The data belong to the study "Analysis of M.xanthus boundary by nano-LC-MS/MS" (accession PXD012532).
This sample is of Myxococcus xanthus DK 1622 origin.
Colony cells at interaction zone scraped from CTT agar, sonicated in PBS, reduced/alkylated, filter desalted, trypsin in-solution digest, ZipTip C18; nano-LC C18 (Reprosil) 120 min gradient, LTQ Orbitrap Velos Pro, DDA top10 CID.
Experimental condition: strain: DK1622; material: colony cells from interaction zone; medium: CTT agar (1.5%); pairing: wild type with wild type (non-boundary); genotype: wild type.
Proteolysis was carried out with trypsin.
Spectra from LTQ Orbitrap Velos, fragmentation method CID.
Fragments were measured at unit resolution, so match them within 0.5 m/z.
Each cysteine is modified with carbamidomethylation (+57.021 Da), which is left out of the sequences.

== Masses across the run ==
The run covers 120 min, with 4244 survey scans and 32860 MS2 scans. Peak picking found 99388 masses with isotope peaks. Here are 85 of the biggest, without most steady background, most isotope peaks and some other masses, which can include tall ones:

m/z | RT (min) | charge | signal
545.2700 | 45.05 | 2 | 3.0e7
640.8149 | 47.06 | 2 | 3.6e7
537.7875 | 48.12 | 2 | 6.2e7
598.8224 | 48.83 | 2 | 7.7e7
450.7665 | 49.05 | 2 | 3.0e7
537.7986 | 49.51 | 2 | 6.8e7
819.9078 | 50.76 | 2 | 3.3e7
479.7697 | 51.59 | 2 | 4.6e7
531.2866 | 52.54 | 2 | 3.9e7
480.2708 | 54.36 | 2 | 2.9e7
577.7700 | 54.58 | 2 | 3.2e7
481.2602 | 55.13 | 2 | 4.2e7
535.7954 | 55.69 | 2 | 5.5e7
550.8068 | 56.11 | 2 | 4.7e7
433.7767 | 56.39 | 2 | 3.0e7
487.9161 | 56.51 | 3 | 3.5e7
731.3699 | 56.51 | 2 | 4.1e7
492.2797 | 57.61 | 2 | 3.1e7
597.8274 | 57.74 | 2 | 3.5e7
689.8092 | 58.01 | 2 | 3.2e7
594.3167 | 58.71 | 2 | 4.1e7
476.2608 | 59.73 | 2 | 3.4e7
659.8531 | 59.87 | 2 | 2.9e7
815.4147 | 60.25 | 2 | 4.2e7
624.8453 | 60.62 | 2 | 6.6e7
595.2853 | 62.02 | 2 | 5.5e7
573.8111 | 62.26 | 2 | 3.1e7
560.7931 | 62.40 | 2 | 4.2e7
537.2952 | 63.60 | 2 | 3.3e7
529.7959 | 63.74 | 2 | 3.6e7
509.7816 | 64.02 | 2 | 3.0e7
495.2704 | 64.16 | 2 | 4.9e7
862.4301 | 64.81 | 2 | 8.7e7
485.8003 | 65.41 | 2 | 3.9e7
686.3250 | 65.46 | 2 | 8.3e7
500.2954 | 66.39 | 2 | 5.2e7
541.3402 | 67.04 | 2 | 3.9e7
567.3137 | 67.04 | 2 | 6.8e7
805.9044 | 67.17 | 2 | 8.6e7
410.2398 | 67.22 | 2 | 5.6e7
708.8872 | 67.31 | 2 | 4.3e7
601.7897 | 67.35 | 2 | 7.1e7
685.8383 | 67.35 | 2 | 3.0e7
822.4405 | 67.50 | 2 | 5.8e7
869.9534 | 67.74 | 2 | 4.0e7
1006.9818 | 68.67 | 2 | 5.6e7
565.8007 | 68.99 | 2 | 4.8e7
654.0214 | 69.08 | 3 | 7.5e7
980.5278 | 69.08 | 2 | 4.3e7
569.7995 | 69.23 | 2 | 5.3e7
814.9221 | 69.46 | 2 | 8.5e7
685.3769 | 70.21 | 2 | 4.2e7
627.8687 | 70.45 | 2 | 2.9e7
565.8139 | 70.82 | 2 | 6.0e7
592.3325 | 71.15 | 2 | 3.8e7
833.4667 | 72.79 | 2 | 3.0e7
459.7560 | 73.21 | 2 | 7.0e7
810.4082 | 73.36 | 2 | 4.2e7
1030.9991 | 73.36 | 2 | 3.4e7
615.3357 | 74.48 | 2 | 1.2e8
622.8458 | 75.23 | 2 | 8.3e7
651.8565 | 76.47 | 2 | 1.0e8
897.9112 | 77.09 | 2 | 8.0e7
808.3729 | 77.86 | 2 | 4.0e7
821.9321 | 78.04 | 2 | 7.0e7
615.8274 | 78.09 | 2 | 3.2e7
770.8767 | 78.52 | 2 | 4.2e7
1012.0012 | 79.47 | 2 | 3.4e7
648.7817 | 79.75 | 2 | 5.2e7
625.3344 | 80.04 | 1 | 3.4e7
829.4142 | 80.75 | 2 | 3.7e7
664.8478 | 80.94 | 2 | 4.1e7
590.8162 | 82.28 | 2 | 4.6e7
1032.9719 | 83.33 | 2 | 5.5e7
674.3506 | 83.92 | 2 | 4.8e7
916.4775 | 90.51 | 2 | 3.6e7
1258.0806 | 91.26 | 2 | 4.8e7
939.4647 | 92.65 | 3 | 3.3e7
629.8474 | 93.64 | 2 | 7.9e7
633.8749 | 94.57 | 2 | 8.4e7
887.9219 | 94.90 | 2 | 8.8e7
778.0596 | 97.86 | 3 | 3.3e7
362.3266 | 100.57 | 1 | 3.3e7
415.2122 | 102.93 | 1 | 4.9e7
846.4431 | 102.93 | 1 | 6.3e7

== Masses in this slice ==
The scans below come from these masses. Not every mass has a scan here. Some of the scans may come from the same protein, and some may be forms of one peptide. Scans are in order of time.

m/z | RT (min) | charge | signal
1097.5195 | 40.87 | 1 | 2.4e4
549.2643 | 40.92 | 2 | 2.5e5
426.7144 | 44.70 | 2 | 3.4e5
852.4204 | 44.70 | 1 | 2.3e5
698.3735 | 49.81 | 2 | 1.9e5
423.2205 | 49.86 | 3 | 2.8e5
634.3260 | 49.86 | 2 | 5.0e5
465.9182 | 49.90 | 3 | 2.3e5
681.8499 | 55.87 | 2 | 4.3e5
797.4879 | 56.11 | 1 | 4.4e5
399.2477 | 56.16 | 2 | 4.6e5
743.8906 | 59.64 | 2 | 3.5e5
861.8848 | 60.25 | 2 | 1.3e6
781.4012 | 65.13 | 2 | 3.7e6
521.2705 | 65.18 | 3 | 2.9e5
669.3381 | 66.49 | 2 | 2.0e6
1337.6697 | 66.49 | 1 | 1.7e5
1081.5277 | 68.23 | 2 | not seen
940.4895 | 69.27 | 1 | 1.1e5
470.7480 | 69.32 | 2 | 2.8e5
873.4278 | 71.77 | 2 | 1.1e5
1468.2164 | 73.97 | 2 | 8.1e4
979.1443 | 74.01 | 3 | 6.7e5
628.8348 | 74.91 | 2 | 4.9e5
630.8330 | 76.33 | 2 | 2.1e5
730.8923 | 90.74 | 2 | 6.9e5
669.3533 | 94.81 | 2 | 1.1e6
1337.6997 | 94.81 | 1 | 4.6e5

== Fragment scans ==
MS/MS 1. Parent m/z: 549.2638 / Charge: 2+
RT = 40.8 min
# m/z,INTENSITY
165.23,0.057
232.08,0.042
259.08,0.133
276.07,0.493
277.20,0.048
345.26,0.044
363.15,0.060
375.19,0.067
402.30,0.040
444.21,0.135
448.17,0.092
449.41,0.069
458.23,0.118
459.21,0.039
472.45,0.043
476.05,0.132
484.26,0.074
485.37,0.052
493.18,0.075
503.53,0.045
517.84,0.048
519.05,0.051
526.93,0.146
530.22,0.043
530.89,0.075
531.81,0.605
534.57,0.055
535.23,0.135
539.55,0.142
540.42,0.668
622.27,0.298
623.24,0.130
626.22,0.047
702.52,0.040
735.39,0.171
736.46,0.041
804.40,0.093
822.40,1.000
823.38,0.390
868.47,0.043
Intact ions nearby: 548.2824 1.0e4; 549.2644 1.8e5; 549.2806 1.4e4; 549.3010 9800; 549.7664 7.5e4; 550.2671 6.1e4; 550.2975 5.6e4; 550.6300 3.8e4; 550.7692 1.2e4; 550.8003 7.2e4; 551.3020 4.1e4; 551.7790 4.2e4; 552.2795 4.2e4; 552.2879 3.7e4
What each peak is: 448.17 y4, 535.23 y5, 622.27 y6, 735.39 y7, 822.40 y8, 276.07 b2, 363.15 b3, 804.40 y8-H2O, 259.08 b2-NH3, 345.26 b3-H2O, 458.23 b4-H2O, 476.05 y9²⁺ or b4, 540.42 parent-H2O²⁺, 623.24 y6 isotope, 736.46 y7 isotope, 823.38 y8 isotope
Putative peptide: FQSLSSGSER - 0.99
From: Lipoprotein (MXAN_2792, Q1D8L4)

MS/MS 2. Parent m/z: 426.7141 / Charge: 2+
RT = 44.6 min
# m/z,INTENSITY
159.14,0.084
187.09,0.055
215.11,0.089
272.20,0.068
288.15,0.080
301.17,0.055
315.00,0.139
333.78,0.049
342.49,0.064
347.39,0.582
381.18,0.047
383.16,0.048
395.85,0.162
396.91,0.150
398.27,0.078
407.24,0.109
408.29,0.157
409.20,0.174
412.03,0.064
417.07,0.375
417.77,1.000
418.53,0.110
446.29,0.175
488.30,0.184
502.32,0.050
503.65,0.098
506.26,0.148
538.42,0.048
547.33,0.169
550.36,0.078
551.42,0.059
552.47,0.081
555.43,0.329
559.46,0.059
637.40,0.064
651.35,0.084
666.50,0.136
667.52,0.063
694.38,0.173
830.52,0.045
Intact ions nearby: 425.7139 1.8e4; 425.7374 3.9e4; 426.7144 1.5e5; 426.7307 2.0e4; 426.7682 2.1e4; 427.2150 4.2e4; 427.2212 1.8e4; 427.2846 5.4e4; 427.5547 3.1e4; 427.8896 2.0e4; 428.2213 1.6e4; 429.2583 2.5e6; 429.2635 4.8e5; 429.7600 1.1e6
What each peak is: 347.39 y3, 446.29 y4, 547.33 y5, 694.38 y6, 398.27 y7²⁺, 159.14 b2, 407.24 b4, 506.26 b5, 272.20 y2-H2O, 288.15 b3-H2O, 488.30 b5-H2O, 417.77 parent-H2O²⁺
Putative peptide: GTFTVGDR - 0.99
From: Lipoprotein (MXAN_2792, Q1D8L4)

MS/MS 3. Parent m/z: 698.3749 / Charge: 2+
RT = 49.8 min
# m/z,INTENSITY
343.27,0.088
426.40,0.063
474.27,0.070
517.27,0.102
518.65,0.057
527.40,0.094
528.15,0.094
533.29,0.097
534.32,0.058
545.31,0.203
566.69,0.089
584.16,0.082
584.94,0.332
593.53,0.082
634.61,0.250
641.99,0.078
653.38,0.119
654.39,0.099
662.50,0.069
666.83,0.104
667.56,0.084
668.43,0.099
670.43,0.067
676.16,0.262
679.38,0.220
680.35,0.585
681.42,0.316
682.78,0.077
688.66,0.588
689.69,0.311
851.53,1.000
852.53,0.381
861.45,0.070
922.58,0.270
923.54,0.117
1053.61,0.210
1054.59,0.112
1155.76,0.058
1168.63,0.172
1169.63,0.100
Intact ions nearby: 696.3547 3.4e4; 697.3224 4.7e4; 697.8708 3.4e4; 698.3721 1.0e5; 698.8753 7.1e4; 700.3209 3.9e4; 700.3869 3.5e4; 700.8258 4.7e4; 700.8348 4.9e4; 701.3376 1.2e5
What each peak is: 653.38 y5, 851.53 y7, 426.40 y7²⁺, 922.58 y8, 1053.61 y9, 1168.63 y10, 584.94 y10²⁺, 634.61 y11²⁺, 343.27 b3, 474.27 b4, 545.31 b5, 517.27 a5, 527.40 b5-H2O or y9²⁺, 852.53 y7 isotope, 923.54 y8 isotope, 1054.59 y9 isotope, 1169.63 y10 isotope
Putative peptide: KVDMAPTHEVLR - 0.99
From: Lipoprotein (MXAN_2792, Q1D8L4)

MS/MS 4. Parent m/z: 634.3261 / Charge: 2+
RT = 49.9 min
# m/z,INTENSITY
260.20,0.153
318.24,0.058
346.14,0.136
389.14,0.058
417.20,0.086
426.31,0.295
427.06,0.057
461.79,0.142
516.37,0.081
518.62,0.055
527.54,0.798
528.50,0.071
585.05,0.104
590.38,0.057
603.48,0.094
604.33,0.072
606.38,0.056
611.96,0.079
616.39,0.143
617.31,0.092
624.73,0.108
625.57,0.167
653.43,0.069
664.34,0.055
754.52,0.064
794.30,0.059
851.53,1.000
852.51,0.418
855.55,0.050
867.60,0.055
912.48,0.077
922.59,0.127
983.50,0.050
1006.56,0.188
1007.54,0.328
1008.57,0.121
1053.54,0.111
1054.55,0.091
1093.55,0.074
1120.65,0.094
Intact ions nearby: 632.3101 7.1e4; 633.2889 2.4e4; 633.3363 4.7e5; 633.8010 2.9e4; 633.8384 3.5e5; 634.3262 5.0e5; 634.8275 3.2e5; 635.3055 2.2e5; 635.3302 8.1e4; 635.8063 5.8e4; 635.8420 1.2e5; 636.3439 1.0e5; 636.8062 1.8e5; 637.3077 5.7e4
Against scan 3, this peptide measures about 128.10 Da lighter. Shared peaks include scan 3's y5, y7, y7²⁺, y8, y9 and y10²⁺. Moved by the same mass: that scan's b4 to 346.14 (b3 here), b5 to 417.20 (b4 here).
What each peak is: 516.37 y4, 653.43 y5, 754.52 y6, 851.53 y7, 426.31 y7²⁺, 922.59 y8, 461.79 y8²⁺, 1053.54 y9, 527.54 y9²⁺, 585.05 y10²⁺, 346.14 b3, 417.20 b4, 1093.55 b10, 389.14 a4, 625.57 parent-H2O²⁺, 852.51 y7 isotope, 1054.55 y9 isotope
Putative peptide: VDMAPTHEVLR - 0.99
From: Lipoprotein (MXAN_2792, Q1D8L4)

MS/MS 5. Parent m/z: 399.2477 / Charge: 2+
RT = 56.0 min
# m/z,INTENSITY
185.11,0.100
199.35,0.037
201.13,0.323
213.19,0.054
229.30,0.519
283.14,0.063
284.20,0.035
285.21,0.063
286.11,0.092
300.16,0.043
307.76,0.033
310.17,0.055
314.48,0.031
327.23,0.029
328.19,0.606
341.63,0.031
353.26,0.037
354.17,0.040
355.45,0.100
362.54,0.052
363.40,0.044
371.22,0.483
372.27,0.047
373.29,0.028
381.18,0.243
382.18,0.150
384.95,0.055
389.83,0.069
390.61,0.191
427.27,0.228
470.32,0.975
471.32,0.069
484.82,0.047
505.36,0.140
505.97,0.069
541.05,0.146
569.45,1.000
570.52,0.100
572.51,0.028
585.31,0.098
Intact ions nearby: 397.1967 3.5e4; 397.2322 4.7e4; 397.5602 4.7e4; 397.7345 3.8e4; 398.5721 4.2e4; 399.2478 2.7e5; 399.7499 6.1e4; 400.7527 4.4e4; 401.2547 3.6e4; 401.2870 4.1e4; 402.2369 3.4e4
What each peak is: 371.22 y3, 470.32 y4, 569.45 y5, 285.21 y5²⁺, 229.30 b2, 328.19 b3, 427.27 b4, 353.26 y3-H2O, 310.17 b3-H2O, 201.13 a2, 300.16 a3, 372.27 y3 isotope, 471.32 y4 isotope, 570.52 y5 isotope
Putative peptide: DLVVPVR - 0.95
From: Lipoprotein (MXAN_2792, Q1D8L4)

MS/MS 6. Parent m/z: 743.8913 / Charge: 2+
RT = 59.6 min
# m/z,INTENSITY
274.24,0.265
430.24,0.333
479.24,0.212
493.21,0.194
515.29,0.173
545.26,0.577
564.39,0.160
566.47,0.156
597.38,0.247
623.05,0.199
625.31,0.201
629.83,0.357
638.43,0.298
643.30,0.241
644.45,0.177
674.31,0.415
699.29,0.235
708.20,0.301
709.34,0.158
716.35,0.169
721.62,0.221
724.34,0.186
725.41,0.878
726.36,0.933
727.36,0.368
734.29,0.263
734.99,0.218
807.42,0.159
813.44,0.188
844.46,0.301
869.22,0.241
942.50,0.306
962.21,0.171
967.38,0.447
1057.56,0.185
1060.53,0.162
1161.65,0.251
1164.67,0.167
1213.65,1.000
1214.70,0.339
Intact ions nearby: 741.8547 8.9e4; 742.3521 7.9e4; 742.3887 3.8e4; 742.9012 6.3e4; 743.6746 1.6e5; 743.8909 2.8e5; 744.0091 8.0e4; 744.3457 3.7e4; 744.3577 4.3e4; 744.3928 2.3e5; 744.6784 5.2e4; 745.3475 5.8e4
What each peak is: 274.24 y3, 430.24 y4, 545.26 y5, 674.31 y6, 844.46 y8, 1060.53 y10, 1161.65 y11, 643.30 b6, 813.44 b8, 942.50 b9, 1057.56 b10, 1213.65 b11, 625.31 b6-H2O, 724.34 b7-H2O, 734.99 parent-H2O²⁺, 1214.70 b11 isotope
Putative peptide: LVITSEVAEDRPGT - 0.99
From: Lipoprotein (MXAN_7023, Q1CWT7)

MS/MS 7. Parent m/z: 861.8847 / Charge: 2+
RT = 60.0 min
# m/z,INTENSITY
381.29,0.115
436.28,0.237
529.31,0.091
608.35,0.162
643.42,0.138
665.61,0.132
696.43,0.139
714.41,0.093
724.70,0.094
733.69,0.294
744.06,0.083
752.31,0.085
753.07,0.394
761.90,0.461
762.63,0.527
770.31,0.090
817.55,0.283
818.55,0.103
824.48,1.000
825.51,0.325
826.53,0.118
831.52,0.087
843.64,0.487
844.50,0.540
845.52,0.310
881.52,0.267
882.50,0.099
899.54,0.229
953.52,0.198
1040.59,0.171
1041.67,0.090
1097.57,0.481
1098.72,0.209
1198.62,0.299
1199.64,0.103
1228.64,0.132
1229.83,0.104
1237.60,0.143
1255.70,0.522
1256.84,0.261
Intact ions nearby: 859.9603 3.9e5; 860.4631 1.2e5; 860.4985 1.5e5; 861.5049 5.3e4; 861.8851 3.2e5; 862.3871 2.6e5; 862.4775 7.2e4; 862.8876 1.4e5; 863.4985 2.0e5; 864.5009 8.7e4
What each peak is: 381.29 y3, 824.48 y7, 953.52 y8, 1040.59 y9, 1097.57 y10, 1198.62 y11, 1255.70 y12, 733.69 y14²⁺, 761.90 y15²⁺, 899.54 b10, 1237.60 y12-H2O, 753.07 y15-H2O²⁺, 608.35 b7-H2O, 881.52 b10-H2O, 825.51 y7 isotope, 882.50 b10-H2O isotope, 1041.67 y9 isotope, 1098.72 y10 isotope, 1199.64 y11 isotope, 1256.84 y12 isotope
Putative peptide: AEGPLGTGSEPCADFSK - 0.99
From: Lipoprotein (MXAN_2792, Q1D8L4)

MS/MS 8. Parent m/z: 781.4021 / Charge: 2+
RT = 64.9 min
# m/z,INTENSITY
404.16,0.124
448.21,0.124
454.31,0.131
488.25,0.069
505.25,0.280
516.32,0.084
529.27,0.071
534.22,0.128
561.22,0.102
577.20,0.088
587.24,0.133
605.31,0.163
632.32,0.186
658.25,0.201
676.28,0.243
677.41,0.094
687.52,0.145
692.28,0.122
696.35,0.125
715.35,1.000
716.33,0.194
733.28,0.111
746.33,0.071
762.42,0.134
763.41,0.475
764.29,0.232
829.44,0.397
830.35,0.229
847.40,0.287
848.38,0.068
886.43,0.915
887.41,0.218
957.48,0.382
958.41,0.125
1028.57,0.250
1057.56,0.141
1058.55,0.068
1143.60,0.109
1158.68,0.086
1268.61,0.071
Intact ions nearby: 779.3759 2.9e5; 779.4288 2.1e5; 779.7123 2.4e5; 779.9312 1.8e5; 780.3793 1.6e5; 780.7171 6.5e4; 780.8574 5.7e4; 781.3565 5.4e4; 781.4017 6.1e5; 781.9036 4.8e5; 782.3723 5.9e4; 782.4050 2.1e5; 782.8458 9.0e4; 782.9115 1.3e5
What each peak is: 404.16 y3, 505.25 y4, 715.35 y6, 829.44 y7, 886.43 y8, 957.48 y9, 1028.57 y10, 1143.60 y11, 696.35 y13²⁺, 534.22 b5, 605.31 b6, 676.28 b7, 733.28 b8, 847.40 b9, 1057.56 b11, 1158.68 b12, 488.25 y4-NH3, 516.32 b5-H2O, 587.24 b6-H2O, 658.25 b7-H2O, 1268.61 b13-H2O, 577.20 a6, 677.41 b7 isotope, 716.33 y6 isotope, 848.38 b9 isotope, 887.41 y8 isotope, 958.41 y9 isotope, 1058.55 b11 isotope
Putative peptide: VAFTDAAGNPLTQTR - 0.99
From: Lipoprotein (MXAN_2792, Q1D8L4)

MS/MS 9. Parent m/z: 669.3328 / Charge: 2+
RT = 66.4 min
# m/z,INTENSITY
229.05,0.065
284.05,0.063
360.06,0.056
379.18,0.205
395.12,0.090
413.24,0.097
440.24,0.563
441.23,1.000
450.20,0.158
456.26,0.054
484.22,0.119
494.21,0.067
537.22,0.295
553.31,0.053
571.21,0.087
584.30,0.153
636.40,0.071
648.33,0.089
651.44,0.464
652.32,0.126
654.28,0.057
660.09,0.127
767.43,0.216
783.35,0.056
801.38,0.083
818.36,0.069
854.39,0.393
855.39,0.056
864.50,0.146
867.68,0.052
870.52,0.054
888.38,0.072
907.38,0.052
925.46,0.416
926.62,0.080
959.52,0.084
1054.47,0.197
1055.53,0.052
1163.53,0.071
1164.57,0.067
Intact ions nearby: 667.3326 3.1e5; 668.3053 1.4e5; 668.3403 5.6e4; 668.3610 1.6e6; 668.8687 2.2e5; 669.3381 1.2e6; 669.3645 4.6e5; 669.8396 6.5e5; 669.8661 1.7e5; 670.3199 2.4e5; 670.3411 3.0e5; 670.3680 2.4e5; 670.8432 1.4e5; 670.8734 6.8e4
What each peak is: 379.18 y3, 450.20 y4, 537.22 y5, 767.43 y7, 854.39 y8, 925.46 y9, 1054.47 y10, 584.30 y11²⁺, 284.05 b3, 413.24 b4, 484.22 b5, 571.21 b6, 801.38 b8, 888.38 b9, 959.52 b10, 1163.53 b12, 648.33 y6-H2O, 907.38 y9-H2O, 395.12 b4-H2O, 553.31 b6-H2O, 654.28 b7-H2O, 783.35 b8-H2O, 870.52 b9-H2O, 456.26 a5, 660.09 parent-H2O²⁺, 855.39 y8 isotope, 926.62 y9 isotope, 1055.53 y10 isotope
Putative peptide: GLLEASTESAGFR - 0.90
From: Lipoprotein (MXAN_2792, Q1D8L4)

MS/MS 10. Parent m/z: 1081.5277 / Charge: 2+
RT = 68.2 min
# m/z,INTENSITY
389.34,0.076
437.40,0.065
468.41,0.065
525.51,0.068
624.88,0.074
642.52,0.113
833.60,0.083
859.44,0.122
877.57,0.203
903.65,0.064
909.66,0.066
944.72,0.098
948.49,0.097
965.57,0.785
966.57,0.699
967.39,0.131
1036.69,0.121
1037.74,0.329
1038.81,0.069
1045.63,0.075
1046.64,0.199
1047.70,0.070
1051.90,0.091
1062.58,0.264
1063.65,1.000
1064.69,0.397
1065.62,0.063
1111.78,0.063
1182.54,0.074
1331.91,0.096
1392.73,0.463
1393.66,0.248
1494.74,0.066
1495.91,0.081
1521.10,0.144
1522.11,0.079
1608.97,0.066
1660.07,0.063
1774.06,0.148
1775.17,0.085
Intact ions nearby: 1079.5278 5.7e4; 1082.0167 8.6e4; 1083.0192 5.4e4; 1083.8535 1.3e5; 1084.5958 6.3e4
What each peak is: 833.60 y6, 948.49 y7, 1111.78 y8, 1182.54 y9, 1392.73 y11, 1521.10 y12, 903.65 y15²⁺, 642.52 b7, 1051.90 b11, 468.41 y3-NH3, 525.51 b6-H2O, 1660.07 b16-H2O, 1393.66 y11 isotope, 1522.11 y12 isotope
Putative peptide: VAADGEVKPLAYDCTSFYR - 0.85
From: Lipoprotein (MXAN_7023, Q1CWT7)

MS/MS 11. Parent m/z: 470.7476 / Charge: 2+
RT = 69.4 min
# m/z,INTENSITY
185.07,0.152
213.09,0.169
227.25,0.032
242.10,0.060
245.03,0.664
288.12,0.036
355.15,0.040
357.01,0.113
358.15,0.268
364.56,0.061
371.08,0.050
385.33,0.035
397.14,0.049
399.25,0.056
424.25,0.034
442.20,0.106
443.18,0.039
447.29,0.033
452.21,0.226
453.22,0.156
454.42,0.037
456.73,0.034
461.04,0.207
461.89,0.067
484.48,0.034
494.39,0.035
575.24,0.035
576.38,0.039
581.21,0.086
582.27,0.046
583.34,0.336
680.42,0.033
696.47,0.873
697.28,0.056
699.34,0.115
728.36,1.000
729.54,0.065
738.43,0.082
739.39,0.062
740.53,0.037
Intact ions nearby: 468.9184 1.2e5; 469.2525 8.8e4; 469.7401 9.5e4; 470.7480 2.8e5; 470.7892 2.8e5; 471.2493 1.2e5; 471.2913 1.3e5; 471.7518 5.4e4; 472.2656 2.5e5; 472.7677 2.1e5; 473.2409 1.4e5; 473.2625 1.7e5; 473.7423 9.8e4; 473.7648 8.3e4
What each peak is: 581.21 y5, 728.36 y6, 213.09 b2, 447.29 b4, 185.07 a2, 738.43 a7, 729.54 y6 isotope
Putative peptide: LVFSDGFR - 0.90
From: Lipoprotein (MXAN_7023, Q1CWT7)

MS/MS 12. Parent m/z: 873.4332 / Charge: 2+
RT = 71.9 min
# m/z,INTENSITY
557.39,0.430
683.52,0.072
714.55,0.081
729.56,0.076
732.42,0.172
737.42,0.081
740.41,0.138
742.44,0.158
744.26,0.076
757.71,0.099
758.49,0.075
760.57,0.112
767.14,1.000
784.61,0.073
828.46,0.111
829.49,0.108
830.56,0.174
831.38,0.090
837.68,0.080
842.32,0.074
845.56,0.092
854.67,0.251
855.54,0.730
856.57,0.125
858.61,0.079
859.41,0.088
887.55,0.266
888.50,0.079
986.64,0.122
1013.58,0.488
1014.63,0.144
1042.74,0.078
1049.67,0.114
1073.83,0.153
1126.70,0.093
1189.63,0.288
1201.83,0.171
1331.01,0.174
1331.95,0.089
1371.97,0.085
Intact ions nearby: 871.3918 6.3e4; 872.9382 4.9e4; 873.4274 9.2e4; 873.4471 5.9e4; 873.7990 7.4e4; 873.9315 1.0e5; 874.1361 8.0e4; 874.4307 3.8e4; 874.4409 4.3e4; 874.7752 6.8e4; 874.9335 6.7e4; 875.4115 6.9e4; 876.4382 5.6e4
What each peak is: none made
Putative peptide: unassigned

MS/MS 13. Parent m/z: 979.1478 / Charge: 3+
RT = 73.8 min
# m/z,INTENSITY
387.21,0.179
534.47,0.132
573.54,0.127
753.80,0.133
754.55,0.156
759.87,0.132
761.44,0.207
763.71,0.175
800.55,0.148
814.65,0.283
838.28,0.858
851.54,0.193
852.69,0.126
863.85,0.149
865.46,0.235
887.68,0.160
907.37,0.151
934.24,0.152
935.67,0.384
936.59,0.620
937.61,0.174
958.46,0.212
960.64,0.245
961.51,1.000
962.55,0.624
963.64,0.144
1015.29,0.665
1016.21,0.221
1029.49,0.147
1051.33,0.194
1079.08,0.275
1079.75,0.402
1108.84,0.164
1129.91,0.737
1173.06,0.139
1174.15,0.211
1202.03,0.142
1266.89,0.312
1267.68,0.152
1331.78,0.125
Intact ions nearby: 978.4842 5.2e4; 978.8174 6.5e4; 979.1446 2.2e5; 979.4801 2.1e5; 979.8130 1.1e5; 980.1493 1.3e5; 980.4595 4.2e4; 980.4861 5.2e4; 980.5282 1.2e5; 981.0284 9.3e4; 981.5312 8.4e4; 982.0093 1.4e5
What each peak is: 838.28 y15²⁺, 887.68 y16²⁺, 935.67 y17²⁺, 1015.29 y19²⁺, 1079.08 y21²⁺, 1129.91 y22²⁺, 1173.06 y23²⁺, 1202.03 y24²⁺, 907.37 b9, 387.21 b3-H2O, 761.44 b7-H2O, 753.80 y13²⁺ or y22³⁺
Putative peptide: EFQEGSTGASAPVPALERPLGPGAYYDR - 0.90
From: Lipoprotein (MXAN_2792, Q1D8L4)

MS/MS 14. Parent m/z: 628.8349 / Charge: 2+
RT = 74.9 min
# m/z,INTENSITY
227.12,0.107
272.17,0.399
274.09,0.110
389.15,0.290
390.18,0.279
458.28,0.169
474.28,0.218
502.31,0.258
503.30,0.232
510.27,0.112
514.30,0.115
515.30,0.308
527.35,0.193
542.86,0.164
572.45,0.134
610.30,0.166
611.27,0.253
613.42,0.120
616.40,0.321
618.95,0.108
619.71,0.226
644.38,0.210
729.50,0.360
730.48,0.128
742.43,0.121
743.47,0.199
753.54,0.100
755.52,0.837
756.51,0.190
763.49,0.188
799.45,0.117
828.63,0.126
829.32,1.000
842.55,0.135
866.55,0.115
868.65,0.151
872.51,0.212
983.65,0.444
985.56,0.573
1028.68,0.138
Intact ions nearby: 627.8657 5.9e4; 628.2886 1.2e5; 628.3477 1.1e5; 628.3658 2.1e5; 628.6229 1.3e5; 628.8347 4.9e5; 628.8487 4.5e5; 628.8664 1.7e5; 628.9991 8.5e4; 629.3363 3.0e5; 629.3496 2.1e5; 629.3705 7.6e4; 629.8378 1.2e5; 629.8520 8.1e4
What each peak is: 458.28 y3, 515.30 y4, 644.38 y5, 743.47 y6, 872.51 y7, 985.56 y8, 542.86 y9²⁺, 514.30 b5, 613.42 b6, 742.43 b7, 799.45 b8, 272.17 b3 or y2
Putative peptide: TAVLEVEGWPR - 0.99
From: Lipoprotein (MXAN_7023, Q1CWT7)

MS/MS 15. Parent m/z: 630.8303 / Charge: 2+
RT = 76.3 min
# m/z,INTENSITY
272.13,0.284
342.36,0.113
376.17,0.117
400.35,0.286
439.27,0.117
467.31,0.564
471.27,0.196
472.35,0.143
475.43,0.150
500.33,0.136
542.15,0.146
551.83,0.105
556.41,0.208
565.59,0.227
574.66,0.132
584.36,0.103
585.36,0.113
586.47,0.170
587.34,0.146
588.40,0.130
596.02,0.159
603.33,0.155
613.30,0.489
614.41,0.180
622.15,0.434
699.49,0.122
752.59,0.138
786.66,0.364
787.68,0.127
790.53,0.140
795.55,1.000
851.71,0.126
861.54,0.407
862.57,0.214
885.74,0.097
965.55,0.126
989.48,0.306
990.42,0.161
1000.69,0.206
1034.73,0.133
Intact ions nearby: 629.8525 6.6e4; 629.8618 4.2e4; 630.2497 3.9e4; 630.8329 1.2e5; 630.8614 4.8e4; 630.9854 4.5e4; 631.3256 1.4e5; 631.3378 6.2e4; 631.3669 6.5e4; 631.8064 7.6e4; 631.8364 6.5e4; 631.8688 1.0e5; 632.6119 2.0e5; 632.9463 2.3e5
What each peak is: 272.13 y2, 400.35 y3, 471.27 y4, 584.36 y5, 699.49 y6, 786.66 y7, 885.74 y8, 1000.69 y9, 574.66 y10²⁺, 376.17 b3, 475.43 b4, 790.53 b7, 861.54 b8, 989.48 b9, 622.15 parent-H2O²⁺, 787.68 y7 isotope, 862.57 b8 isotope, 990.42 b9 isotope
Putative peptide: LFDVSDLAQPR - 0.99
From: Lipoprotein (MXAN_7023, Q1CWT7)

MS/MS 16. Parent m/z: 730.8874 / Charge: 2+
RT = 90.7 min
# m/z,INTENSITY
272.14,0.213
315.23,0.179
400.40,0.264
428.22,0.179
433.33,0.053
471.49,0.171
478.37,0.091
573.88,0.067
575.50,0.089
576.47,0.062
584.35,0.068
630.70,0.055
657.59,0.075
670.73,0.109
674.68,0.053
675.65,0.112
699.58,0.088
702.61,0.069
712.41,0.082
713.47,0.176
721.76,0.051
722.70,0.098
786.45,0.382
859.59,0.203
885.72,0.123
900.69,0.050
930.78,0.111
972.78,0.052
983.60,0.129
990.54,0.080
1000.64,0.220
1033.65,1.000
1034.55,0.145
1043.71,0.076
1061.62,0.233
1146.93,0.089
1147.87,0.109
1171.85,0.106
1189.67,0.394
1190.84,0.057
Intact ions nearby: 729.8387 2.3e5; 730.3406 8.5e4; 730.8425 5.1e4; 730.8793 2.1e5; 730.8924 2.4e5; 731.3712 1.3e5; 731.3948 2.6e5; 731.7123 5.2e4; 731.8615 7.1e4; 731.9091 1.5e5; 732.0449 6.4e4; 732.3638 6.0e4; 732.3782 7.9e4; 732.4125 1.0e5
Compared with scan 15, this peptide measures about 200.11 Da heavier. Shared peaks include scan 15's y2, y3, y4, y5, y6, y7, y8 and y9. Moved by the same mass, divided by the ion's charge: that scan's b4 to 675.65 (b6 here), b7 to 990.54 (b9 here), b8 to 1061.62 (b10 here), b9 to 1189.67 (b11 here), y10²⁺ to 674.68 (y12²⁺ here).
What each peak is: 272.14 y2, 400.40 y3, 471.49 y4, 584.35 y5, 699.58 y6, 786.45 y7, 885.72 y8, 1000.64 y9, 1147.87 y10, 674.68 y12²⁺, 675.65 b6, 990.54 b9, 1061.62 b10, 1189.67 b11, 983.60 y9-NH3, 657.59 b6-H2O, 859.59 b8-H2O, 972.78 b9-H2O, 1043.71 b10-H2O, 1171.85 b11-H2O, 433.33 a4, 1033.65 a10, 1190.84 b11 isotope
Putative peptide: LSLFDVSDLAQPR - 0.99
From: Lipoprotein (MXAN_7023, Q1CWT7)

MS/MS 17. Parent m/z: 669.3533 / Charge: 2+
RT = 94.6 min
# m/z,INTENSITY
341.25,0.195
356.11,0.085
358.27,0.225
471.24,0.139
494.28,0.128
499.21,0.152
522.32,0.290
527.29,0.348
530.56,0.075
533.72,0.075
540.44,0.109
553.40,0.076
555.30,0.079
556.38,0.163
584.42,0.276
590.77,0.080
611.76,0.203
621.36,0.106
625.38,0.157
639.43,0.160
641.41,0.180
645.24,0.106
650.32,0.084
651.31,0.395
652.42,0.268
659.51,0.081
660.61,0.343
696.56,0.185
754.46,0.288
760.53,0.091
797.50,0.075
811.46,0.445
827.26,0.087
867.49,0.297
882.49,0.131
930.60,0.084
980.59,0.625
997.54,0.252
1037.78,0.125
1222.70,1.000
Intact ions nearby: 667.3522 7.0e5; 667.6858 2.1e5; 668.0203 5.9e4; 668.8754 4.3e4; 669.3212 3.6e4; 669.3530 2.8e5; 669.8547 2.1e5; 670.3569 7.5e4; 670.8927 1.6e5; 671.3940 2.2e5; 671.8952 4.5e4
What each peak is: 358.27 y4, 471.24 y5, 754.46 y7, 811.46 y8, 997.54 y9, 341.25 b3, 527.29 b4, 584.42 b5, 867.49 b7, 980.59 b8, 1222.70 b11, 556.38 a5, 660.61 parent-H2O²⁺
Putative peptide: IVQWGPWLGGQP - 0.99
From: Lipoprotein (MXAN_2792, Q1D8L4)

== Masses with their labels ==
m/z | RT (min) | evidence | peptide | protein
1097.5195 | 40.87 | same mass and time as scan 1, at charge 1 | FQSLSSGSER | Lipoprotein (Q1D8L4)
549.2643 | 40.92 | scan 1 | FQSLSSGSER | Lipoprotein (Q1D8L4)
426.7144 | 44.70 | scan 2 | GTFTVGDR | Lipoprotein (Q1D8L4)
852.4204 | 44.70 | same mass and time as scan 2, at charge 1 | GTFTVGDR | Lipoprotein (Q1D8L4)
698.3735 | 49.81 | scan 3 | KVDMAPTHEVLR | Lipoprotein (Q1D8L4)
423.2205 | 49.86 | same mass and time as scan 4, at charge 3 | VDMAPTHEVLR | Lipoprotein (Q1D8L4)
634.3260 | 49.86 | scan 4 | VDMAPTHEVLR | Lipoprotein (Q1D8L4)
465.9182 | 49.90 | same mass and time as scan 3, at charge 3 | KVDMAPTHEVLR | Lipoprotein (Q1D8L4)
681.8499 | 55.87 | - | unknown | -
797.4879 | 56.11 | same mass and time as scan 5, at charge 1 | DLVVPVR | Lipoprotein (Q1D8L4)
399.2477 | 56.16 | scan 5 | DLVVPVR | Lipoprotein (Q1D8L4)
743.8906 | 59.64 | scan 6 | LVITSEVAEDRPGT | Lipoprotein (Q1CWT7)
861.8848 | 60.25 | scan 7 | AEGPLGTGSEPCADFSK | Lipoprotein (Q1D8L4)
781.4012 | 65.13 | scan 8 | VAFTDAAGNPLTQTR | Lipoprotein (Q1D8L4)
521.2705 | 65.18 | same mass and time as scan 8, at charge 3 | VAFTDAAGNPLTQTR | Lipoprotein (Q1D8L4)
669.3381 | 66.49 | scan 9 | GLLEASTESAGFR | Lipoprotein (Q1D8L4)
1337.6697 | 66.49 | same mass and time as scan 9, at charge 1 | GLLEASTESAGFR | Lipoprotein (Q1D8L4)
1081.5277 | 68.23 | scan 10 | VAADGEVKPLAYDCTSFYR | Lipoprotein (Q1CWT7)
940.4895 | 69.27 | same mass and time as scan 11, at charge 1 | LVFSDGFR | Lipoprotein (Q1CWT7)
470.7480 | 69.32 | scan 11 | LVFSDGFR | Lipoprotein (Q1CWT7)
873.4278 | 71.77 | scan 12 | unknown | -
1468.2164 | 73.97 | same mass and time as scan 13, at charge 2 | EFQEGSTGASAPVPALERPLGPGAYYDR | Lipoprotein (Q1D8L4)
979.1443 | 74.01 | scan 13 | EFQEGSTGASAPVPALERPLGPGAYYDR | Lipoprotein (Q1D8L4)
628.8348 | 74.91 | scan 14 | TAVLEVEGWPR | Lipoprotein (Q1CWT7)
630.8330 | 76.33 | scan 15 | LFDVSDLAQPR | Lipoprotein (Q1CWT7)
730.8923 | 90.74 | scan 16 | LSLFDVSDLAQPR | Lipoprotein (Q1CWT7)
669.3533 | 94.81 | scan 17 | IVQWGPWLGGQP | Lipoprotein (Q1D8L4)
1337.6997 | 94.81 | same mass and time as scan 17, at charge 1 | IVQWGPWLGGQP | Lipoprotein (Q1D8L4)

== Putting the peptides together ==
- Scans 1, 2, 3, 4, 5, 7, 8, 9, 13 and 17: 10 peptides of Lipoprotein (MXAN_2792, Q1D8L4). These scans cover residues 101-115, 119-125, 185-197, 208-247, 260-276, 308-315, 357-366 and 381-392 of its 392 residues.
- Scans 6, 10, 11, 14, 15 and 16: 6 peptides of Lipoprotein (MXAN_7023, Q1CWT7). These scans cover residues 176-186, 197-210, 275-282, 334-352 and 584-596 of its 730 residues.